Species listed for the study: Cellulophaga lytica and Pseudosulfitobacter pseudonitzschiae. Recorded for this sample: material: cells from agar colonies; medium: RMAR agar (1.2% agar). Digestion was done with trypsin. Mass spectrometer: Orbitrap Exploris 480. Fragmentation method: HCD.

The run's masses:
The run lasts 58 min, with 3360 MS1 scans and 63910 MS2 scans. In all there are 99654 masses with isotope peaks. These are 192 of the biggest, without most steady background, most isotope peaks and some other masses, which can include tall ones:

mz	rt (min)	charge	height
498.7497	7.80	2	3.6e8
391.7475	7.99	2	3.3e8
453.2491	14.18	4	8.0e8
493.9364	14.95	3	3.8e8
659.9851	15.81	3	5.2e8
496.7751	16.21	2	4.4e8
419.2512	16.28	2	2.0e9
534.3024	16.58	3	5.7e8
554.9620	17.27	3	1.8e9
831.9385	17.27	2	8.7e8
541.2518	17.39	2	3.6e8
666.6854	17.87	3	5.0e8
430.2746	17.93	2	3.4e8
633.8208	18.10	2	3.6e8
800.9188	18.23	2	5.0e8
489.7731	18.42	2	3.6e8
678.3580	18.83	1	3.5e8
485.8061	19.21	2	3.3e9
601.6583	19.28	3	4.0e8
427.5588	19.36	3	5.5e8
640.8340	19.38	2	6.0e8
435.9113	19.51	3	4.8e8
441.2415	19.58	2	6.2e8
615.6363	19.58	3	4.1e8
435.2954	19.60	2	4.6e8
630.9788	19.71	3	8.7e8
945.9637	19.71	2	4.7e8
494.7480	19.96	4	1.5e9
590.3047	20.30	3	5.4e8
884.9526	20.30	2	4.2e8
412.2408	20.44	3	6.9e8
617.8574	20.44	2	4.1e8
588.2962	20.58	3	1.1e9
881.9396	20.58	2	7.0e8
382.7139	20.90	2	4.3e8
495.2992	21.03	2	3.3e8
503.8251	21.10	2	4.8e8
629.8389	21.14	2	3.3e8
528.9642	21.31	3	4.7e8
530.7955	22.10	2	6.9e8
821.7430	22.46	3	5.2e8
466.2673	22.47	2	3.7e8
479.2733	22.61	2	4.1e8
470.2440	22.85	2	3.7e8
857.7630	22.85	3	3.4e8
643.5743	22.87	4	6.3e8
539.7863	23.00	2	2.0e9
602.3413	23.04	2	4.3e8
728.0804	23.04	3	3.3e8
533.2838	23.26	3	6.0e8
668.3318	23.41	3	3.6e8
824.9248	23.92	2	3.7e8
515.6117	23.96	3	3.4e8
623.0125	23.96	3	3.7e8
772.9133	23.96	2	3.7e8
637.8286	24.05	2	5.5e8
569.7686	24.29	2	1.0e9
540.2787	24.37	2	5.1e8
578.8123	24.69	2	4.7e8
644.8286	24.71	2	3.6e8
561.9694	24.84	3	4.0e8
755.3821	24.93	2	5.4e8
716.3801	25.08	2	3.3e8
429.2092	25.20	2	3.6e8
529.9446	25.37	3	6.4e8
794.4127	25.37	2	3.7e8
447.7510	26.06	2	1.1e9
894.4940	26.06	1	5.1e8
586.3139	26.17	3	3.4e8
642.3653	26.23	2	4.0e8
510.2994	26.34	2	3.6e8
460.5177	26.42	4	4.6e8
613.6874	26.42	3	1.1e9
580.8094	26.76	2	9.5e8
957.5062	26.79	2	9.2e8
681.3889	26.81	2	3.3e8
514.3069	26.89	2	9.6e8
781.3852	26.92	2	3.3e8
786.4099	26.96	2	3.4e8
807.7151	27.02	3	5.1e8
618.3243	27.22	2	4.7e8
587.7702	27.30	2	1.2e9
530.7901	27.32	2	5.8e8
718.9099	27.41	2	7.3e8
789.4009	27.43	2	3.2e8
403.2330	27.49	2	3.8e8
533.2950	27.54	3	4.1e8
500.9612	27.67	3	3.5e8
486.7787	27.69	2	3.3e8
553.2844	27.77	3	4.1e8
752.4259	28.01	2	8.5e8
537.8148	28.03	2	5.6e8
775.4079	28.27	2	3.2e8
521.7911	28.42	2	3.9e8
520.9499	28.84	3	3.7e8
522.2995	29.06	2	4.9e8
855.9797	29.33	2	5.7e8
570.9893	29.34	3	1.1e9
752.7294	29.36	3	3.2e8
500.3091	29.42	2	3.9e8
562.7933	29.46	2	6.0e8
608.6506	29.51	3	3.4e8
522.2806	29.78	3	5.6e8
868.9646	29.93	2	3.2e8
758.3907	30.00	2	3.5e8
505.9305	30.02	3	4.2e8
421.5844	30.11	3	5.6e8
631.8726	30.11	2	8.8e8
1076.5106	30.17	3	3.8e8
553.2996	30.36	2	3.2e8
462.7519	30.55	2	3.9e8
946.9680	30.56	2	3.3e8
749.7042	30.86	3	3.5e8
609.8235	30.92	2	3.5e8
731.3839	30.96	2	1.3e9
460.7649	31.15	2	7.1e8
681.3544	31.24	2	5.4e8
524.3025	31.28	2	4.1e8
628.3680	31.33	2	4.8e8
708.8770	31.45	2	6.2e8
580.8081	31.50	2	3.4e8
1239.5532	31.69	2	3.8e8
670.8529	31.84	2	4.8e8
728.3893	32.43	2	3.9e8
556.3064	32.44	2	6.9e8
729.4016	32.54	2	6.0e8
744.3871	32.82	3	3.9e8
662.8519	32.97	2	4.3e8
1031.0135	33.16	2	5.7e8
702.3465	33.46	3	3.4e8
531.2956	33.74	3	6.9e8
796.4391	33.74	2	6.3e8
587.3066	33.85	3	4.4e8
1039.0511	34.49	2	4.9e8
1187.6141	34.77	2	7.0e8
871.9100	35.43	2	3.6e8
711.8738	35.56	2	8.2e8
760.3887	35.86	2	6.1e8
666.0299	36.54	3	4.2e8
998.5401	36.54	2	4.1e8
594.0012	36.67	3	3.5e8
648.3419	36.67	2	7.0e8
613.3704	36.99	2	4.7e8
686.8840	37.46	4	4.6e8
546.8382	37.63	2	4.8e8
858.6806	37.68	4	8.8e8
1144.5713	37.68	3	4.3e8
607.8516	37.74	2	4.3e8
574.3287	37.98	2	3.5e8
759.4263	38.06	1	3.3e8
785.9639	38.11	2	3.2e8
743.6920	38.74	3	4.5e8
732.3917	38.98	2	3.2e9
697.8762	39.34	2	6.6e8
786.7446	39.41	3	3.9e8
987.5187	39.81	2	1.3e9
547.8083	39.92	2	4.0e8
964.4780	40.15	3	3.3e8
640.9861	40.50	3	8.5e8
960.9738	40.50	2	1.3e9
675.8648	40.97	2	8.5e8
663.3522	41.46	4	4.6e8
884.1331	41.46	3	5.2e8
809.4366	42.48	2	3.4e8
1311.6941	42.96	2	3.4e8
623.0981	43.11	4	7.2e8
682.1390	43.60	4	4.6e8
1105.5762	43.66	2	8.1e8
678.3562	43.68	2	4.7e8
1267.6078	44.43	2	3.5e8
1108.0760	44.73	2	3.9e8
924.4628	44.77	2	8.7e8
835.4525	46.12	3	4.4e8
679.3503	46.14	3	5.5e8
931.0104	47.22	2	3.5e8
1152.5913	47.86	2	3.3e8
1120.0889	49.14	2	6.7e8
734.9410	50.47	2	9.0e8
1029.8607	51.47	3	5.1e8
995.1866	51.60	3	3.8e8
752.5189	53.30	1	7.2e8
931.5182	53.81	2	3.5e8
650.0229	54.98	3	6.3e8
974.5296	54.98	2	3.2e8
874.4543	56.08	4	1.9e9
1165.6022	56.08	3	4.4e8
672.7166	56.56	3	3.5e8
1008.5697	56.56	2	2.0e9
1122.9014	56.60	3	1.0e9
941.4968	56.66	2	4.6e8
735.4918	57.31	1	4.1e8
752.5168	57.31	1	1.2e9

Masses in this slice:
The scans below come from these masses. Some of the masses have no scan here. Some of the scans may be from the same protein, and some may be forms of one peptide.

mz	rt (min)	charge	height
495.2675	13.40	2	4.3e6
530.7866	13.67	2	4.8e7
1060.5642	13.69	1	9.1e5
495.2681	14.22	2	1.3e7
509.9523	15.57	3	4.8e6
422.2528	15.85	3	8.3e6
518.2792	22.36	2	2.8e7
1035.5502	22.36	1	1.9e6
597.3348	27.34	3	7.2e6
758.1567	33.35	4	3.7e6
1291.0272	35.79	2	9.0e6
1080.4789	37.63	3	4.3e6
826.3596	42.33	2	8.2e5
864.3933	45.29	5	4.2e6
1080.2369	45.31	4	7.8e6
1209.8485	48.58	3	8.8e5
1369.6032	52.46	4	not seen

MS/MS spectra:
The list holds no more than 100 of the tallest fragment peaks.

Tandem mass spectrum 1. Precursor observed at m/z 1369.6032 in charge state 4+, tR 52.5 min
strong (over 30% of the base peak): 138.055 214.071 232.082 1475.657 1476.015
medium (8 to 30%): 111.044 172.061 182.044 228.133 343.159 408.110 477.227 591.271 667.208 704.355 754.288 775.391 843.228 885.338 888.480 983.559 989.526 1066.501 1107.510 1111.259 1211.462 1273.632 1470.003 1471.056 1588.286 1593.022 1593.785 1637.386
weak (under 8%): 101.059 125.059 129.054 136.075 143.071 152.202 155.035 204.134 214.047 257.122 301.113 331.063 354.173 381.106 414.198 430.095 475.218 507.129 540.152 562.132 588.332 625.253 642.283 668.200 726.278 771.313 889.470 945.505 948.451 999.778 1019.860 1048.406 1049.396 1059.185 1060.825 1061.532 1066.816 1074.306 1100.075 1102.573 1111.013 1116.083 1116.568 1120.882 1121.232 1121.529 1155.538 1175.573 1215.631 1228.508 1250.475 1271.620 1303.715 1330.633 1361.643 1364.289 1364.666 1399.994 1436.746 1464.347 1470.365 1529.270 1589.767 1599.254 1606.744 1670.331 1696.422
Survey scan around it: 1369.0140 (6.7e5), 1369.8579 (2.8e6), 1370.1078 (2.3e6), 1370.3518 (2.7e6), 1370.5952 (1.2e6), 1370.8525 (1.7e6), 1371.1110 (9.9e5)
Candidate: none found

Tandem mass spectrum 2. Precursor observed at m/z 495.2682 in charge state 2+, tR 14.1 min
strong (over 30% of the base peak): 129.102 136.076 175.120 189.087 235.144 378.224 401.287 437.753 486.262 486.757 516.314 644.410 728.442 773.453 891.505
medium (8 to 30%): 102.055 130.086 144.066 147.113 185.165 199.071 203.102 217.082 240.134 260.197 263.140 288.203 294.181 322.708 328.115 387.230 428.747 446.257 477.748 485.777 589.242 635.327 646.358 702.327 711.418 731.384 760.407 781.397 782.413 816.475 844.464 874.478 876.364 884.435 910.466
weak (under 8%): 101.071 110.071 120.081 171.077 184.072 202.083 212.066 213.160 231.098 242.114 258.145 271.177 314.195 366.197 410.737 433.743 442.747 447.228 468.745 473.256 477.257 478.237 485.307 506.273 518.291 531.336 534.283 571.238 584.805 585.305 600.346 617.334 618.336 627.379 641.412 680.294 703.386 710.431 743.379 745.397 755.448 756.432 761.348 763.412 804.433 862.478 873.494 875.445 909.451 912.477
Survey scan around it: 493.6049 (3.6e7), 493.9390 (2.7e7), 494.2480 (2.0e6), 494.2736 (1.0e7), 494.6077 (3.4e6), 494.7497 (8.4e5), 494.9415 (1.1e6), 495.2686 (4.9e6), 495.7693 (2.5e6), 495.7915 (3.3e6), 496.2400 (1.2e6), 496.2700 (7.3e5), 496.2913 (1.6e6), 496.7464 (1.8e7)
Candidate: DTEKDILR (0.99)
Peak labels:
516.31: y4
644.41: y5
773.45: y6
486.26: parent-H2O²⁺
437.75: y7²⁺
486.76: parent-NH3²⁺
401.29: y3
175.12: y1
378.22: y6-H2O²⁺
189.09: a2
217.08: b2
199.07: b2-H2O
102.06: imm. E
288.20: y2
322.71: y5²⁺
387.23: y6²⁺
328.12: b3-H2O
240.13: internal EK-H2O
589.24: b5
203.10: internal TE-CO
428.75: y7-H2O²⁺
702.33: b6
755.45: y6-H2O
231.10: internal TE
314.20: y5-NH3²⁺
756.43: y6-NH3
627.38: y5-NH3
258.15: internal EK
271.18: y2-NH3
571.24: b5-H2O

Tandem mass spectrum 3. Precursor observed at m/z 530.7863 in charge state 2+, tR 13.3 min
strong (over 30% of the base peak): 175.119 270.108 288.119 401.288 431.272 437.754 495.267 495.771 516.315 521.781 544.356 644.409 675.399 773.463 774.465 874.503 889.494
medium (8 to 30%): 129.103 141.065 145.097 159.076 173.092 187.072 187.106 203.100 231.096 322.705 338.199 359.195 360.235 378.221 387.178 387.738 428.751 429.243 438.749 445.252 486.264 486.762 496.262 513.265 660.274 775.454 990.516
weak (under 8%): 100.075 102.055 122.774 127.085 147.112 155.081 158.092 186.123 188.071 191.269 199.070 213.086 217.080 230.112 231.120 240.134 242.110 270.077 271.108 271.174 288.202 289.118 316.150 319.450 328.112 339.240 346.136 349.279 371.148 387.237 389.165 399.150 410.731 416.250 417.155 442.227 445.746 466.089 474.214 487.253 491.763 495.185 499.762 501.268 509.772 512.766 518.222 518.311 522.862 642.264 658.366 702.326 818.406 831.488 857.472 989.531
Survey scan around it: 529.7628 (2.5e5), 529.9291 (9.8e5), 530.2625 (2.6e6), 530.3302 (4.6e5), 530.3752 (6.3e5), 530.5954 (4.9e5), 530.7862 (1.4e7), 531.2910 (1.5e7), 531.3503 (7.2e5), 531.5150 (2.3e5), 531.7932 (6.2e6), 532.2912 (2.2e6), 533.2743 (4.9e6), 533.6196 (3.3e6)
Against scan 2, this peptide measures about 71.04 Da heavier. Shared peaks include that scan's y2, y3, y4, y5, y5²⁺, y6, y6²⁺ and y7²⁺. Shifted by that mass: that scan's b2 to 288.12 (b3 here), b5 to 660.27 (b6 here).
Candidate: ADTEKDILR (0.99)
Peak labels:
437.75: y7²⁺
644.41: y5
516.32: y4
288.12: b3
495.77: y8²⁺ M+1
495.27: y8²⁺
175.12: y1
270.11: b3-H2O
874.50: y7
521.78: parent-H2O²⁺
773.46: y6
401.29: y3
187.07: b2
486.76: y8-NH3²⁺
359.20: internal TEK
428.75: y7-H2O²⁺
486.26: y8-H2O²⁺
159.08: a2
231.10: internal TE
322.71: y5²⁺
660.27: b6
378.22: y6-H2O²⁺
429.24: y7-NH3²⁺
288.20: y2
989.53: y8
399.15: b4-H2O
417.16: b4
271.17: y2-NH3
642.26: b6-H2O
387.24: y6²⁺
213.09: internal TE-H2O
389.17: a4
158.09: y1-NH3
102.06: imm. E
857.47: y7-NH3

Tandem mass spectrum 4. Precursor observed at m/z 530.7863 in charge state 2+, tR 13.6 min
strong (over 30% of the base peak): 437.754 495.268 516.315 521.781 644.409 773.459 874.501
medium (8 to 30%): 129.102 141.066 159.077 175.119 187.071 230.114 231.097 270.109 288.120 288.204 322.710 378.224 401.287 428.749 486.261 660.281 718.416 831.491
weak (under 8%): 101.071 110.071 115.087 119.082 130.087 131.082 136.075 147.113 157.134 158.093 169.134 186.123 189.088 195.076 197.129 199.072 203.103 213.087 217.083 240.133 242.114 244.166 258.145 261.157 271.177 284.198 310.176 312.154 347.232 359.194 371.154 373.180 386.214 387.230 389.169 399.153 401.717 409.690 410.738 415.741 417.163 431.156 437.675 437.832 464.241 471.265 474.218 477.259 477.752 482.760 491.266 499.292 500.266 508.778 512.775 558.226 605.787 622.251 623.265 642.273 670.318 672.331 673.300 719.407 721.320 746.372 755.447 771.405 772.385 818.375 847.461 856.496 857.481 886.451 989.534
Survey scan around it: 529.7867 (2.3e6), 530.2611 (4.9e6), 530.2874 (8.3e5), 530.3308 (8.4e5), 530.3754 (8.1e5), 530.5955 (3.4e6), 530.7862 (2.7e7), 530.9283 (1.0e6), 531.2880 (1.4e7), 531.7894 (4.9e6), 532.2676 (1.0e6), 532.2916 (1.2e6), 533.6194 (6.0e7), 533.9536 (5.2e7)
Same precursor as scan 3 and at about the same time. Shared peaks include that scan's y5, y5²⁺, y6, y6²⁺, y7, y7²⁺, y8 and y8²⁺.
Candidate: ADTEKDILR (0.99)
Peak labels:
437.75: y7²⁺
644.41: y5
495.27: y8²⁺
516.32: y4
521.78: parent-H2O²⁺
773.46: y6
874.50: y7
401.29: y3
175.12: y1
187.07: b2
486.26: y8-H2O²⁺
288.12: b3
159.08: a2
428.75: y7-H2O²⁺
660.28: b6
378.22: y6-H2O²⁺
322.71: y5²⁺
270.11: b3-H2O
288.20: y2
231.10: internal TE
399.15: b4-H2O
203.10: internal TE-CO
240.13: internal EK-H2O
989.53: y8
387.23: y6²⁺
474.22: internal DTEK
417.16: b4
213.09: internal TE-H2O
755.45: y6-H2O
271.18: y2-NH3
856.50: y7-H2O
857.48: y7-NH3
158.09: y1-NH3
642.27: b6-H2O
258.15: internal EK
189.09: internal DT-CO
886.45: b8
217.08: internal DT
359.19: internal TEK
499.29: y4-NH3
389.17: a4
199.07: internal DT-H2O
Another precursor seems to contribute: SAAKQEGVPVDMDNK, charge 3, m/z 530.26; its peaks: y1 147.11, b3 230.11, y2 261.16, y5 622.25, b7 672.33, y6 721.32, b8 771.41, y7 818.38

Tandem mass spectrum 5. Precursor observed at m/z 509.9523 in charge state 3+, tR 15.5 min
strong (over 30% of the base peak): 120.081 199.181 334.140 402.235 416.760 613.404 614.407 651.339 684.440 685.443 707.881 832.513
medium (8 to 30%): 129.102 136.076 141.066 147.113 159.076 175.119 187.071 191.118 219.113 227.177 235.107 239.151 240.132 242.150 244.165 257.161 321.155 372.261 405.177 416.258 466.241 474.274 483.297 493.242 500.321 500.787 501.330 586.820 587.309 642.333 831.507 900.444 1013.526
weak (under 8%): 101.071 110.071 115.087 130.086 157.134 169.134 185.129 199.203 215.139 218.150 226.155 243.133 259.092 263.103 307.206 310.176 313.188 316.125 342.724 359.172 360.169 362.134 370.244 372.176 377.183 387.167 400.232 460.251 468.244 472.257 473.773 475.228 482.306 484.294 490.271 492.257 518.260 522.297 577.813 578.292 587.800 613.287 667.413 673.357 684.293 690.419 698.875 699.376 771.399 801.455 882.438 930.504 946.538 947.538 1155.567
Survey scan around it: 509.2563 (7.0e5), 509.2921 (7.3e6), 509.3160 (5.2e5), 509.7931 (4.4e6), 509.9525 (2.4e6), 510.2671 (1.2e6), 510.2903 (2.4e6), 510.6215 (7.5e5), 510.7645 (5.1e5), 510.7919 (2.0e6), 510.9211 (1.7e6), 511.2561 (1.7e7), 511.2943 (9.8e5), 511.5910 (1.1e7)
Candidate: IIEELEKRDPSAK (0.99)
Peak labels:
651.34: y11²⁺
707.88: y12²⁺
402.24: y4
199.18: a2
129.10: y1-H2O
642.33: y11-H2O²⁺
586.82: y10²⁺
147.11: y1
227.18: b2
522.30: y9²⁺
801.46: y7
130.09: y1-NH3
699.38: y12-NH3²⁺
472.26: y12³⁺
372.18: internal IEE
577.81: y10-H2O²⁺
673.36: y6
698.88: y12-H2O²⁺
218.15: y2
930.50: y8
400.23: internal KRD
Another precursor seems to contribute: ADFAIQKPK, charge 2, m/z 509.29; its peaks: b2 187.07, y2 244.17, b3 334.14, y3 372.26, b4 405.18, y4 500.32, b5 518.26, y5 613.40, y6 684.44, y7 831.51, y8 946.54

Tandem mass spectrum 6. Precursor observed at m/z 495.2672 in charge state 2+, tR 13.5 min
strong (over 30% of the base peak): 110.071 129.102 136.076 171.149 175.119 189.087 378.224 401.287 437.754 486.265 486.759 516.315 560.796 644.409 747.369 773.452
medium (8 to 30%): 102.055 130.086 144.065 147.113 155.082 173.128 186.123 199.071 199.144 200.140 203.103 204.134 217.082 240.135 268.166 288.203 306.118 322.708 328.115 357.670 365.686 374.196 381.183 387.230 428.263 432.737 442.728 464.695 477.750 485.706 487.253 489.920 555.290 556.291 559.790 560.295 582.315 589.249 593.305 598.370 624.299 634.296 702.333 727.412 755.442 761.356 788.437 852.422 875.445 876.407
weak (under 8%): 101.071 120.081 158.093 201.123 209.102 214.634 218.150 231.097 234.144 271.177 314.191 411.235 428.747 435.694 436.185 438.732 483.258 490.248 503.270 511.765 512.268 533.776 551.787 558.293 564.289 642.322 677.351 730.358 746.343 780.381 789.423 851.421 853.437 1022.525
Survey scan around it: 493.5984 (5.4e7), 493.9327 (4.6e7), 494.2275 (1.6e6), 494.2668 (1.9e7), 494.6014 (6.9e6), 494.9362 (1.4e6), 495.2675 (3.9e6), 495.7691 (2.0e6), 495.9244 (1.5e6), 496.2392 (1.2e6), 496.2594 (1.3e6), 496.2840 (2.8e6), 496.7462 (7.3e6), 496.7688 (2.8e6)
Same precursor as scan 2. The peaks in common include scan 2's y2, y3, y4, y5, y5²⁺, y6, y6²⁺ and y7²⁺.
Candidate: DTEKDILR (0.99)
Peak labels:
516.32: y4
644.41: y5
486.27: parent-H2O²⁺
437.75: y7²⁺
773.45: y6
175.12: y1
401.29: y3
486.76: parent-NH3²⁺
189.09: a2
378.22: y6-H2O²⁺
199.07: b2-H2O
217.08: b2
102.06: imm. E
387.23: y6²⁺
288.20: y2
322.71: y5²⁺
589.25: b5
328.12: b3-H2O
702.33: b6
755.44: y6-H2O
428.75: y7-H2O²⁺
158.09: y1-NH3
271.18: y2-NH3

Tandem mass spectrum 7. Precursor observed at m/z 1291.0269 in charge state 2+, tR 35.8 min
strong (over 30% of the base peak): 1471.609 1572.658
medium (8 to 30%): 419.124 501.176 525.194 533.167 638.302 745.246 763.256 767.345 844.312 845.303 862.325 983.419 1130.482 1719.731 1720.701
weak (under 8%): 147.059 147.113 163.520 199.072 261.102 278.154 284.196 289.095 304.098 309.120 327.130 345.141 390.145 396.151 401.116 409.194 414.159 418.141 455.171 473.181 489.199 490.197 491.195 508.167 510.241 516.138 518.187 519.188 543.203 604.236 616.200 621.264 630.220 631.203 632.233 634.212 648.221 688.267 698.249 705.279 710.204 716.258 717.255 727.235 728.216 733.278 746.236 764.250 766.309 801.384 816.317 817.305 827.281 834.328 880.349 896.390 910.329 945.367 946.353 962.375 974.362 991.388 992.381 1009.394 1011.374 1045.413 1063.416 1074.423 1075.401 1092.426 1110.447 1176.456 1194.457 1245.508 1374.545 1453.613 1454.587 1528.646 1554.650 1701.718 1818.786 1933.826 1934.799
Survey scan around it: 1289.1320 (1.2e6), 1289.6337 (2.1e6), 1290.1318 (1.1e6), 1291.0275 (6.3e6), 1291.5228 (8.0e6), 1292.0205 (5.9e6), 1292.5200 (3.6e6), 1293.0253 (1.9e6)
Candidate: ETNC[+71.0371]EDVFTPEDFSEEQTMMK (0.90)
Peak labels:
1471.61: y12
1572.66: y13
1719.73: y14
745.25: b6-H2O
862.33: b7
763.26: b6
419.12: internal C[+71.0371]ED
983.42: y8
1130.48: y9
533.17: internal NC[+71.0371]ED
844.31: b7-H2O
845.30: b7-NH3
638.30: y5
767.35: y6
501.18: b4-H2O
510.24: y4
1245.51: y10
1092.43: b9-H2O
1110.45: b9
1009.39: b8
834.33: a7
896.39: y7
519.19: b4
327.13: b3-H2O
1818.79: y15
1453.61: y12-H2O
746.24: b6-NH3
1933.83: y16
289.10: internal NC[+71.0371]
409.19: y3
278.15: y2
630.22: b5-H2O
345.14: b3
491.20: a4
991.39: b8-H2O
1374.55: y11
304.10: internal C[+71.0371]E
1454.59: y12-NH3
1554.65: y13-H2O
418.14: internal NC[+71.0371]E
261.10: internal NC[+71.0371]-CO
1701.72: y14-H2O
401.12: internal C[+71.0371]ED-H2O
147.11: y1
390.15: internal TNC[+71.0371]
490.20: internal EQTM
489.20: internal PEDF
631.20: b5-NH3

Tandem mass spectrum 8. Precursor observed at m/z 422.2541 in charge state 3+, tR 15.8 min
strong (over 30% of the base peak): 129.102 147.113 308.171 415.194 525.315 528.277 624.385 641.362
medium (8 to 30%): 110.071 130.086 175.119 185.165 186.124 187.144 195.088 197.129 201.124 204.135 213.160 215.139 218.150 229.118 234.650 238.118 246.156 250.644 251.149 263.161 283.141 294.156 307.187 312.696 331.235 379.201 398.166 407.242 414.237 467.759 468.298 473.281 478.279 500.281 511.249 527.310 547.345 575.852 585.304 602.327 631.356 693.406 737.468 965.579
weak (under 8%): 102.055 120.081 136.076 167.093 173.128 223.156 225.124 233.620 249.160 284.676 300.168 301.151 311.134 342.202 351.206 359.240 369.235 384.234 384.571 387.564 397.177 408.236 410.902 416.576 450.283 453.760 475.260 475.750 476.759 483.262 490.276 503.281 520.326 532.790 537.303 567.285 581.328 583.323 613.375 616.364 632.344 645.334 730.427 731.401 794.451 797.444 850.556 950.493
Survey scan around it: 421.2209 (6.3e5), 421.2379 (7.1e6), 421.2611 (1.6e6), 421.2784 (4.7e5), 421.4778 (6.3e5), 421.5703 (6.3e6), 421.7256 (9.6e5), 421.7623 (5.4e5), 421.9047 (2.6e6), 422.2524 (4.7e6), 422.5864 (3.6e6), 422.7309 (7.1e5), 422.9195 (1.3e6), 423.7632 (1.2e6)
Candidate: NGKDILVGHIAK (0.90)
Peak labels:
525.32: y5
528.28: b5
624.39: y6
129.10: y1-H2O
641.36: b6
415.19: b4
308.17: internal GHI
147.11: y1
737.47: y7
110.07: imm. H
294.16: internal VGH
185.17: internal LV-CO
195.09: internal GH
331.24: y3
130.09: y1-NH3
575.85: y11²⁺
511.25: b5-NH3
398.17: b4-NH3
201.12: y2-NH3
312.70: y6²⁺
234.65: y4²⁺
407.24: internal LVGH
468.30: y4
186.12: internal GK
218.15: y2
263.16: y5²⁺
500.28: a5
467.76: b9²⁺
283.14: b3-NH3
965.58: y9
251.15: internal HI
414.24: internal GKDI
213.16: internal LV
229.12: internal DI
547.35: y10²⁺
301.15: internal GKD
416.58: parent-NH3³⁺
342.20: internal DIL
384.57: y11³⁺ M+1
384.23: y11³⁺
850.56: y8
300.17: b3
369.24: y7²⁺
223.16: internal HI-CO
167.09: internal GH-CO
450.28: y4-H2O

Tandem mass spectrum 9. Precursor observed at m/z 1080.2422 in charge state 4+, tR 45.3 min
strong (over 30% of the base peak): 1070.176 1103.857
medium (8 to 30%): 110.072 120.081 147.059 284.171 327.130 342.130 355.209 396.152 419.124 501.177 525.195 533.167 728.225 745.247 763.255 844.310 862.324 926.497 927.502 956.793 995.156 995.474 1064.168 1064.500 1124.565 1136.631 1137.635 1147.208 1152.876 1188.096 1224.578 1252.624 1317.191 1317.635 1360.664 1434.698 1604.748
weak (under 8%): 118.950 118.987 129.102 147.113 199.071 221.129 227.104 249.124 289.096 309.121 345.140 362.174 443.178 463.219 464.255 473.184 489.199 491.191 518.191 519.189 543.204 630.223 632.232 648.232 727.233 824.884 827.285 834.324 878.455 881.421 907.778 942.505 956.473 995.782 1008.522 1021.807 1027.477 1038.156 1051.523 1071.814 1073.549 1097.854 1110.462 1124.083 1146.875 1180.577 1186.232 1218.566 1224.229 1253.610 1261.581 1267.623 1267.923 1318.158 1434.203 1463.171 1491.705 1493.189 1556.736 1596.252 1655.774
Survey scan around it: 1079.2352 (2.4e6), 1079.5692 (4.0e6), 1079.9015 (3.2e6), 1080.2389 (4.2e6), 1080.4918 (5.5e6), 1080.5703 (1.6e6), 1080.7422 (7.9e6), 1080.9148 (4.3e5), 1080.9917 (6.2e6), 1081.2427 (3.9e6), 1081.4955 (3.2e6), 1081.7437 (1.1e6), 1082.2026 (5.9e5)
Relative to scan 7, the neutral mass is about 1736.90 Da heavier. The peaks in common include scan 7's b3, b4, b6, b7, b9 and y1.
Candidate: ETNC[+71.0371]EDVFTPEDFSEEQTMMKEAVAEFNEREIIAHK (0.90)
Peak labels:
1070.18: y27³⁺
1103.86: y28³⁺
1152.88: y29³⁺
745.25: b6-H2O
1604.75: y27²⁺
1360.66: y23²⁺
419.12: internal C[+71.0371]ED
844.31: b7-H2O
501.18: b4-H2O
342.13: internal PED
110.07: imm. H
763.26: b6
533.17: internal NC[+71.0371]ED
120.08: imm. F
1434.70: y24²⁺ M+1
1252.62: y21²⁺
862.32: b7
327.13: b3-H2O
1188.10: y20²⁺
284.17: y2
355.21: y3
519.19: b4
878.46: y15²⁺
1124.08: y19²⁺
345.14: b3
289.10: internal NC[+71.0371]
956.47: y24³⁺
630.22: b5-H2O
249.12: internal FT
491.19: a4
518.19: internal C[+71.0371]EDV
1491.71: y25²⁺
1073.55: y18²⁺
362.17: internal DVF
221.13: internal FT-CO
942.51: y16²⁺
1596.25: y27-NH3²⁺
1434.20: y24²⁺
648.23: b5
227.10: internal PE
129.10: y1-H2O
489.20: internal PEDF
1224.23: y31³⁺
463.22: internal DVFT
147.11: y1
443.18: internal TPED
1110.46: b9

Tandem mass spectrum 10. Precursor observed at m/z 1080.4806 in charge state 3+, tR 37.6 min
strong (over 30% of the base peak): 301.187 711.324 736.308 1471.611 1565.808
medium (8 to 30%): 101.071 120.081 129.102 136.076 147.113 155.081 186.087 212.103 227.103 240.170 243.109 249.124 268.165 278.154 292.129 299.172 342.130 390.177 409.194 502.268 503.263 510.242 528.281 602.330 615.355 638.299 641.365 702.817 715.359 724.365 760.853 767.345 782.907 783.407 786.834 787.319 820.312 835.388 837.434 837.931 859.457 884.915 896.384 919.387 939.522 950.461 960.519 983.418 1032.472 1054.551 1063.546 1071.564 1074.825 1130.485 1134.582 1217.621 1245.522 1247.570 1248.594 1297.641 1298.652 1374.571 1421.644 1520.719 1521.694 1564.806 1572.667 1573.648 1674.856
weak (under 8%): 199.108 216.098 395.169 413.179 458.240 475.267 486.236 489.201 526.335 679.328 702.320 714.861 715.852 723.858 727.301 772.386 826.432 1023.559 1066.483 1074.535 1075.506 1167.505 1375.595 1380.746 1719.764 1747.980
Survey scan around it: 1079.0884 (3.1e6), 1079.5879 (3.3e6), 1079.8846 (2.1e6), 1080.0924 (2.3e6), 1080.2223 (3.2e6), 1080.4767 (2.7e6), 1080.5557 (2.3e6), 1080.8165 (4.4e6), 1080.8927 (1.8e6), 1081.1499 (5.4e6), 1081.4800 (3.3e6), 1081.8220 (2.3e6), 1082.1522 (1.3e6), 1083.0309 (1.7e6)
Against scan 7, the neutral mass is about 658.38 Da heavier. Shared peaks include that scan's y6, y7, y8, y9, y10, y11, y12 and y13. Moved by the same mass: that scan's b6 to 1421.64 (b13 here), b7 to 1520.72 (b14 here).
Candidate: GGQFLVKETNCEDVFTPEDFSEEQTMMK (0.90)
Peak labels:
1471.61: y12
736.31: y12²⁺
711.32: b13²⁺
503.26: b5
120.08: imm. F
1245.52: y10
983.42: y8
129.10: y1-H2O
786.83: y13²⁺
1421.64: b13
1130.49: y9
602.33: b6
1572.67: y13
342.13: internal PED
1520.72: b14
767.35: y6
147.11: y1
243.11: b3
186.09: internal GQ
1374.57: y11
702.82: b13-NH3²⁺
960.52: b9
510.24: y4
227.10: internal PE
638.30: y5
390.18: b4
249.12: internal FT
101.07: imm. Q
896.38: y7
884.92: b16²⁺
278.15: y2
409.19: y3
760.85: b14²⁺
216.10: internal TN
475.27: a5
199.11: internal TP
702.32: b13-H2O²⁺
489.20: internal PEDF
486.24: b5-NH3
727.30: y12-H2O²⁺

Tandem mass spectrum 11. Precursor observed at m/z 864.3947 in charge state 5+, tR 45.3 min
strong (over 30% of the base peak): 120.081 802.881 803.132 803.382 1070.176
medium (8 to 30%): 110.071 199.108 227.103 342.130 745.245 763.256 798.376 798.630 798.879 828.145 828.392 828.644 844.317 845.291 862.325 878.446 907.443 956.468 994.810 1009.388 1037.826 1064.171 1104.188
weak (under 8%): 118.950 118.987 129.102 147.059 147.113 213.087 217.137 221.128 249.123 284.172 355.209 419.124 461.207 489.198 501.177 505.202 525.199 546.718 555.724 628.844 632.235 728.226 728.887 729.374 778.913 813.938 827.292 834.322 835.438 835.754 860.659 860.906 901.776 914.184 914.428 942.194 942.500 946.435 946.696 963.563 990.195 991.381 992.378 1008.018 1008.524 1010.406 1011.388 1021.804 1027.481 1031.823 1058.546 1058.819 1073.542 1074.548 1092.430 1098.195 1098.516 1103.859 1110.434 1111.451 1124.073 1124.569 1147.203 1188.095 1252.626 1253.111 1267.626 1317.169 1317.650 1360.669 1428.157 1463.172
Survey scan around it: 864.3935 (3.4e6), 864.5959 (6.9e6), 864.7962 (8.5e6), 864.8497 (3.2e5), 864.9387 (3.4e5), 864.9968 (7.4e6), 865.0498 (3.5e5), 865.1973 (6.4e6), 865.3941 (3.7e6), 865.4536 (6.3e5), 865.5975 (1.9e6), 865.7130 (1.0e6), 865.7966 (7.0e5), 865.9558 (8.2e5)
The same neutral mass as scan 9, at another charge and at about the same time. The peaks in common include that scan's y18²⁺, y19²⁺, y20²⁺, y21²⁺, y23²⁺, y24³⁺, y27³⁺ and y28³⁺.
Candidate: ETNC[+71.0371]EDVFTPEDFSEEQTMMKEAVAEFNEREIIAHK (0.90)
Peak labels:
1070.18: y27³⁺
120.08: imm. F
862.33: b7
994.81: y25³⁺
1104.19: y28³⁺ M+1
342.13: internal PED
907.44: y23³⁺
763.26: b6
878.45: y15²⁺
1037.83: y26³⁺
956.47: y24³⁺
1009.39: b8
844.32: b7-H2O
110.07: imm. H
845.29: b7-NH3
745.25: b6-H2O
1103.86: y28³⁺
1110.43: b9
942.50: y16²⁺
284.17: y2
1252.63: y21²⁺
1124.57: y19²⁺ M+1
1008.52: y17²⁺ M+1
129.10: y1-H2O
1360.67: y23²⁺
1092.43: b9-H2O
147.11: y1
992.38: b8-NH3
813.94: y14²⁺
1073.54: y18²⁺
355.21: y3
489.20: internal PEDF
419.12: internal C[+71.0371]ED
1008.02: y17²⁺
1188.10: y20²⁺
728.89: y12²⁺
501.18: b4-H2O
991.38: b8-H2O
1124.07: y19²⁺
628.84: y10²⁺
213.09: b2-H2O

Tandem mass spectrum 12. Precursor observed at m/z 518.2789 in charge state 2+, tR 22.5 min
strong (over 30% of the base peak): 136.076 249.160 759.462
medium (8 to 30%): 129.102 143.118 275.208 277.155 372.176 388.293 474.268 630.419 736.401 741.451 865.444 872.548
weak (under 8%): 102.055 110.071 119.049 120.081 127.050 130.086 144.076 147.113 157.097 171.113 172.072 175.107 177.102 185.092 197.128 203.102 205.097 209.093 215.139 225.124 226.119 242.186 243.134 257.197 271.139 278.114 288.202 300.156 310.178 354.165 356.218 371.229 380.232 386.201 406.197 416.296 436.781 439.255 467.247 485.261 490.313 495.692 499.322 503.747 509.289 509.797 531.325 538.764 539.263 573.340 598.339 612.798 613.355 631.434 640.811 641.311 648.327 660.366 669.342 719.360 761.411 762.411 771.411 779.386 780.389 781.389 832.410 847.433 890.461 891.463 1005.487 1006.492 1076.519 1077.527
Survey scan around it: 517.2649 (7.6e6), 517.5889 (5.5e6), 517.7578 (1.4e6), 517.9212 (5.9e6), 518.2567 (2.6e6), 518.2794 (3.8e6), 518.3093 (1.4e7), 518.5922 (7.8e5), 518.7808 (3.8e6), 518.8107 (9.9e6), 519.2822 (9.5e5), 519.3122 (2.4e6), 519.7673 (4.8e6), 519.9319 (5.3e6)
Candidate: AVEYVGEIR (0.98)
Peak labels:
136.08: imm. Y
865.44: y7
143.12: a2
736.40: y6
474.27: y4
171.11: b2
573.34: y5
102.06: imm. E
300.16: b3
288.20: y2
847.43: y7-H2O
Another precursor seems to contribute: YIEIELKK, charge 2, m/z 518.31; its peaks: y1 147.11, y2 275.21, b2 277.16, y3 388.29, b3 406.20, y5 630.42, b5 648.33, y6 759.46, b6 761.41, y7 872.55

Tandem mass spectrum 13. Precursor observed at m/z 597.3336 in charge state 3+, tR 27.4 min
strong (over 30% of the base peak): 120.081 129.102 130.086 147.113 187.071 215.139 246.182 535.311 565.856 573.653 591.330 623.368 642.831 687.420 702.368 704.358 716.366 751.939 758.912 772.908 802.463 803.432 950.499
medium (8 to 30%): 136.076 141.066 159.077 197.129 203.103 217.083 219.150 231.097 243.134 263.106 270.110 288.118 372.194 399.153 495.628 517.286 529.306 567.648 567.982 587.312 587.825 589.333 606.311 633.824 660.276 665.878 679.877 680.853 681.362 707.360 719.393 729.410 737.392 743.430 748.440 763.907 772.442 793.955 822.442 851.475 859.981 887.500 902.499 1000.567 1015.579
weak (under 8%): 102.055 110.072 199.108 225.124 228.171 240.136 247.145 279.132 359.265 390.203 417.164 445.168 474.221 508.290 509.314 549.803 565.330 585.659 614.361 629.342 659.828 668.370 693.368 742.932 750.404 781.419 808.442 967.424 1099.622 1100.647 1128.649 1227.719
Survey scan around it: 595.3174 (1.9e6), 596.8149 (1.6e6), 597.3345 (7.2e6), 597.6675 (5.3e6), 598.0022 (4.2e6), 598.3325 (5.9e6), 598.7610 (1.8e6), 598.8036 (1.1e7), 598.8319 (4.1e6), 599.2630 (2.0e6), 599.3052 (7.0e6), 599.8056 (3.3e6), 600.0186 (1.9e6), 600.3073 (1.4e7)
Compared with scan 3, this peptide measures about 729.42 Da heavier. The peaks in common include scan 3's b2, b3 and b4. Shifted by that mass, divided by the ion's charge: scan 3's y5²⁺ to 687.42 (y12²⁺ here), y6²⁺ to 751.94 (y13²⁺ here), y7²⁺ to 802.46 (y14²⁺ here), y8²⁺ to 859.98 (y15²⁺ here).
Candidate: ADTEKDILRGGQFLVK (0.99)
Peak labels:
716.37: b13²⁺
147.11: y1
120.08: imm. F
535.31: y14³⁺
129.10: y1-H2O
687.42: y12²⁺
802.46: y14²⁺
573.65: y15³⁺
623.37: y11²⁺
591.33: parent-H2O³⁺
642.83: b12²⁺
751.94: y13²⁺
772.91: b14²⁺
130.09: y1-NH3
565.86: y10²⁺
246.18: y2
187.07: b2
707.36: b13-H2O²⁺
159.08: a2
859.98: y15²⁺
763.91: b14-H2O²⁺
288.12: b3
822.44: b15²⁺
231.10: internal TE
203.10: internal TE-CO
743.43: y13-NH3²⁺
748.44: y7
399.15: b4-H2O
217.08: internal DT
270.11: b3-H2O
793.96: y14-NH3²⁺
633.82: b12-H2O²⁺
509.31: y9²⁺
614.36: y11-H2O²⁺
102.06: imm. E
742.93: y13-H2O²⁺
228.17: y2-H2O
1227.72: y11-H2O
417.16: b4
474.22: internal DTEK
359.27: y3

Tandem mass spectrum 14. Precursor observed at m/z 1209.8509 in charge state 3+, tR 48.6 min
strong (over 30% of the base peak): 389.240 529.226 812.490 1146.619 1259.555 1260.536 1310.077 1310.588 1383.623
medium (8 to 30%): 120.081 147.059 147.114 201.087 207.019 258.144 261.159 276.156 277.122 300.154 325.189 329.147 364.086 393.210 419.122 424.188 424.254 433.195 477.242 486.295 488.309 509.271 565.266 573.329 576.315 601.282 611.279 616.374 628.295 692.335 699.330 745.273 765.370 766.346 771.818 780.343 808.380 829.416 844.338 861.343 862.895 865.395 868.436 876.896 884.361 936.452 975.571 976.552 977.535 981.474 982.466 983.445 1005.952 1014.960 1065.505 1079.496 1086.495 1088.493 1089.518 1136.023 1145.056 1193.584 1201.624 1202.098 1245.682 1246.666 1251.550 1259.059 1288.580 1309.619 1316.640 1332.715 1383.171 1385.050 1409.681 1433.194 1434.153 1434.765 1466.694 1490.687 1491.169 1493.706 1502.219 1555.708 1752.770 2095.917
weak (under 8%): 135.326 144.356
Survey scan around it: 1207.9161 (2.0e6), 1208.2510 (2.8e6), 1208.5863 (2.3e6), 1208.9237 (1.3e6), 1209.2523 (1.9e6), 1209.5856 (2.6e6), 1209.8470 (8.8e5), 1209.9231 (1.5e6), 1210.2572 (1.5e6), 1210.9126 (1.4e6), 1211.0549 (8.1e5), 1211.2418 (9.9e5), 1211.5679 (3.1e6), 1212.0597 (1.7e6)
Candidate: ETNC[+71.0371]EDVFTPEDFSEEQTMMKEAVAEFN[+0.9840]ER (0.70)
Peak labels:
1259.56: y21²⁺
1310.59: y22²⁺ M+1
1383.62: y23²⁺
1310.08: y22²⁺
1193.58: y10
766.35: y6
1490.69: y25²⁺
1065.51: y9
865.40: y7
936.45: y8
120.08: imm. F
844.34: b7-H2O

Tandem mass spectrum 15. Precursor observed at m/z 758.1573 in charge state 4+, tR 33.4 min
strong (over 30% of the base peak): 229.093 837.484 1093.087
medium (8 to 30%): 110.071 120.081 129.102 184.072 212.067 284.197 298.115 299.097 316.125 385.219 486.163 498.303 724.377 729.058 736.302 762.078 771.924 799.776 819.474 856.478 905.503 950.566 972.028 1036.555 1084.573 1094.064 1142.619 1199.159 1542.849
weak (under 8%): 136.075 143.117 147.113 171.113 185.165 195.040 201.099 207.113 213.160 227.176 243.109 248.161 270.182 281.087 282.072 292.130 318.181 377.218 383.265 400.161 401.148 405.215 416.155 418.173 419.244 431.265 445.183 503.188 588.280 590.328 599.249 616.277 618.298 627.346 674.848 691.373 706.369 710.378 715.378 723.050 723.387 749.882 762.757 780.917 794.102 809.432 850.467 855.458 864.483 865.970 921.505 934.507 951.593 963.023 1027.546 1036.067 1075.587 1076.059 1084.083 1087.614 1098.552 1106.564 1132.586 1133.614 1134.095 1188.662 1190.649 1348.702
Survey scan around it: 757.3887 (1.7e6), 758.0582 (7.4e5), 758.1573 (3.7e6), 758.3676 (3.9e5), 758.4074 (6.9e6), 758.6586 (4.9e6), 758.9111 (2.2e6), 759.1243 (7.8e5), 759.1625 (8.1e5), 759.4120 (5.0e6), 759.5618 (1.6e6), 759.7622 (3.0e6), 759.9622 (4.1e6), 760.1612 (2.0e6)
Candidate: NNSFGILVNQTNGKPWATHIPLELHTK (0.99)
Peak labels:
837.48: y7
229.09: b2
1093.09: y19²⁺
212.07: b2-NH3
799.78: y21³⁺
298.12: b3-H2O
1142.62: y20²⁺
972.03: y17²⁺
110.07: imm. H
771.92: y13²⁺
316.13: b3
856.48: y23³⁺
729.06: y19³⁺
284.20: internal GIL
1199.16: y21²⁺
905.50: y24³⁺
950.57: y8
762.08: y20³⁺
120.08: imm. F
129.10: y1-H2O
299.10: b3-NH3
1084.57: y19-NH3²⁺
819.47: y7-H2O
1542.85: y13
385.22: y3
498.30: y4
921.51: y16²⁺
419.24: y7²⁺
292.13: internal SFG
1036.07: y18²⁺
1027.55: y18-NH3²⁺
185.17: internal LV-CO
248.16: y2
934.51: y25³⁺
318.18: internal FGI
445.18: b4-H2O
405.22: internal SFGI
1134.10: y20-NH3²⁺
864.48: y15²⁺
503.19: b5-NH3
691.37: internal PLELHT
616.28: b6-NH3
201.10: a2
1133.61: y20-H2O²⁺
243.11: internal NQ
143.12: internal GI-CO
963.02: y17-H2O²⁺
431.27: internal FGIL
590.33: internal PLELH
1188.66: y10
1084.08: y19-H2O²⁺
171.11: internal GI
706.37: internal PWATHI
383.27: internal GILV
213.16: internal LV
1087.61: y9
627.35: y5
227.18: internal IL
1190.65: y21-NH3²⁺
147.11: y1

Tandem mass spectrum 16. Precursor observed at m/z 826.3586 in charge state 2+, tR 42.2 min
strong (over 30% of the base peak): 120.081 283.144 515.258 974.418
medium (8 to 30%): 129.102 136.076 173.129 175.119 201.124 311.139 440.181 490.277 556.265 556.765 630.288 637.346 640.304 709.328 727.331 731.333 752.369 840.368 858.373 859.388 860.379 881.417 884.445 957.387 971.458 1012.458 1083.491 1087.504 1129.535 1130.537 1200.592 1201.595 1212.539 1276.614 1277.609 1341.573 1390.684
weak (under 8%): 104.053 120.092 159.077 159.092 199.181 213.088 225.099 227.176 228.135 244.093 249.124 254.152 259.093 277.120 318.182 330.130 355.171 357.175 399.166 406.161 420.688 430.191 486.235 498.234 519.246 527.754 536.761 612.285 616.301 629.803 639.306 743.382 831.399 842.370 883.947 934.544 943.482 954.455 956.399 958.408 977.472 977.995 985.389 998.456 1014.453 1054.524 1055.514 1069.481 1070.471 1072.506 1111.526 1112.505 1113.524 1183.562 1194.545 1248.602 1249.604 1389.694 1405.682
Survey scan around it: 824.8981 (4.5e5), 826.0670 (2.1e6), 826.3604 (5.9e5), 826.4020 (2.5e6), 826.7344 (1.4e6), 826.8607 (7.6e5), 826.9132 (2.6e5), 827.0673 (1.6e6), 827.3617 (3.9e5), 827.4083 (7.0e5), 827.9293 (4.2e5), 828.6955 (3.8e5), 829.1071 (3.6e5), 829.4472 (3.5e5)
Candidate: YFEEAMEDFPFAR (0.99)
Peak labels:
120.08: imm. F
283.14: a2
136.08: imm. Y
637.35: y5
1083.49: y9
1012.46: y8
881.42: y7
490.28: y4
311.14: b2
1212.54: y10
1341.57: y11
175.12: y1
752.37: y6
440.18: b3
104.05: imm. M
330.13: internal EEA
406.16: internal FEE

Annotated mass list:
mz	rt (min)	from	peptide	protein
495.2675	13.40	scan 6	DTEKDILR	Butyryl-CoA dehydrogenase (F0RIL6)
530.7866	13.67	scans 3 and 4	ADTEKDILR	Butyryl-CoA dehydrogenase (F0RIL6)
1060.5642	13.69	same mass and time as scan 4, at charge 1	ADTEKDILR	Butyryl-CoA dehydrogenase (F0RIL6)
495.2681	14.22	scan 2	DTEKDILR	Butyryl-CoA dehydrogenase (F0RIL6)
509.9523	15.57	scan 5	IIEELEKRDPSAK	FMN-binding negative transcriptional regulator (F0RI48)
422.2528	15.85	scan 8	NGKDILVGHIAK	FMN-binding negative transcriptional regulator (F0RI48)
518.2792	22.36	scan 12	AVEYVGEIR	Two component transcriptional regulator, LytTR family (F0RCM8)
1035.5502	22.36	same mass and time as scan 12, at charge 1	AVEYVGEIR	Two component transcriptional regulator, LytTR family (F0RCM8)
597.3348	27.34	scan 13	ADTEKDILRGGQFLVK	Butyryl-CoA dehydrogenase (F0RIL6)
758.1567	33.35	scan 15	NNSFGILVNQTNGKPWATHIPLELHTK	FMN-binding negative transcriptional regulator (F0RI48)
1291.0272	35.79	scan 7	ETNC[+71.0371]EDVFTPEDFSEEQTMMK	Butyryl-CoA dehydrogenase (F0RIL6)
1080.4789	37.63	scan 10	GGQFLVKETNCEDVFTPEDFSEEQTMMK	Butyryl-CoA dehydrogenase (F0RIL6)
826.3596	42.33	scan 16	YFEEAMEDFPFAR	Two component transcriptional regulator, LytTR family (F0RCM8)
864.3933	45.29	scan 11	ETNC[+71.0371]EDVFTPEDFSEEQTMMKEAVAEFNEREIIAHK	Butyryl-CoA dehydrogenase (F0RIL6)
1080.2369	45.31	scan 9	ETNC[+71.0371]EDVFTPEDFSEEQTMMKEAVAEFNEREIIAHK	Butyryl-CoA dehydrogenase (F0RIL6)
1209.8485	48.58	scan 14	ETNC[+71.0371]EDVFTPEDFSEEQTMMKEAVAEFN[+0.9840]ER (uncertain)	Butyryl-CoA dehydrogenase (F0RIL6), if the peptide is right
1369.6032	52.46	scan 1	unknown	-

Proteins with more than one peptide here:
- Scans 2, 3, 4, 6, 7, 9, 10, 11 and 13: 6 peptides of Butyryl-CoA dehydrogenase (Celly_2543, F0RIL6). These scans cover residues 2-53 of its 602 residues. Scan 14 may belong here too.
- Scans 5, 8 and 15: 3 peptides of FMN-binding negative transcriptional regulator (Celly_2512, F0RI48). These scans cover residues 21-59 and 178-190 of its 198 residues.
- Scans 12 and 16: 2 peptides of Two component transcriptional regulator, LytTR family (Celly_1902, F0RCM8). These scans cover residues 112-120 and 185-197 of its 243 residues.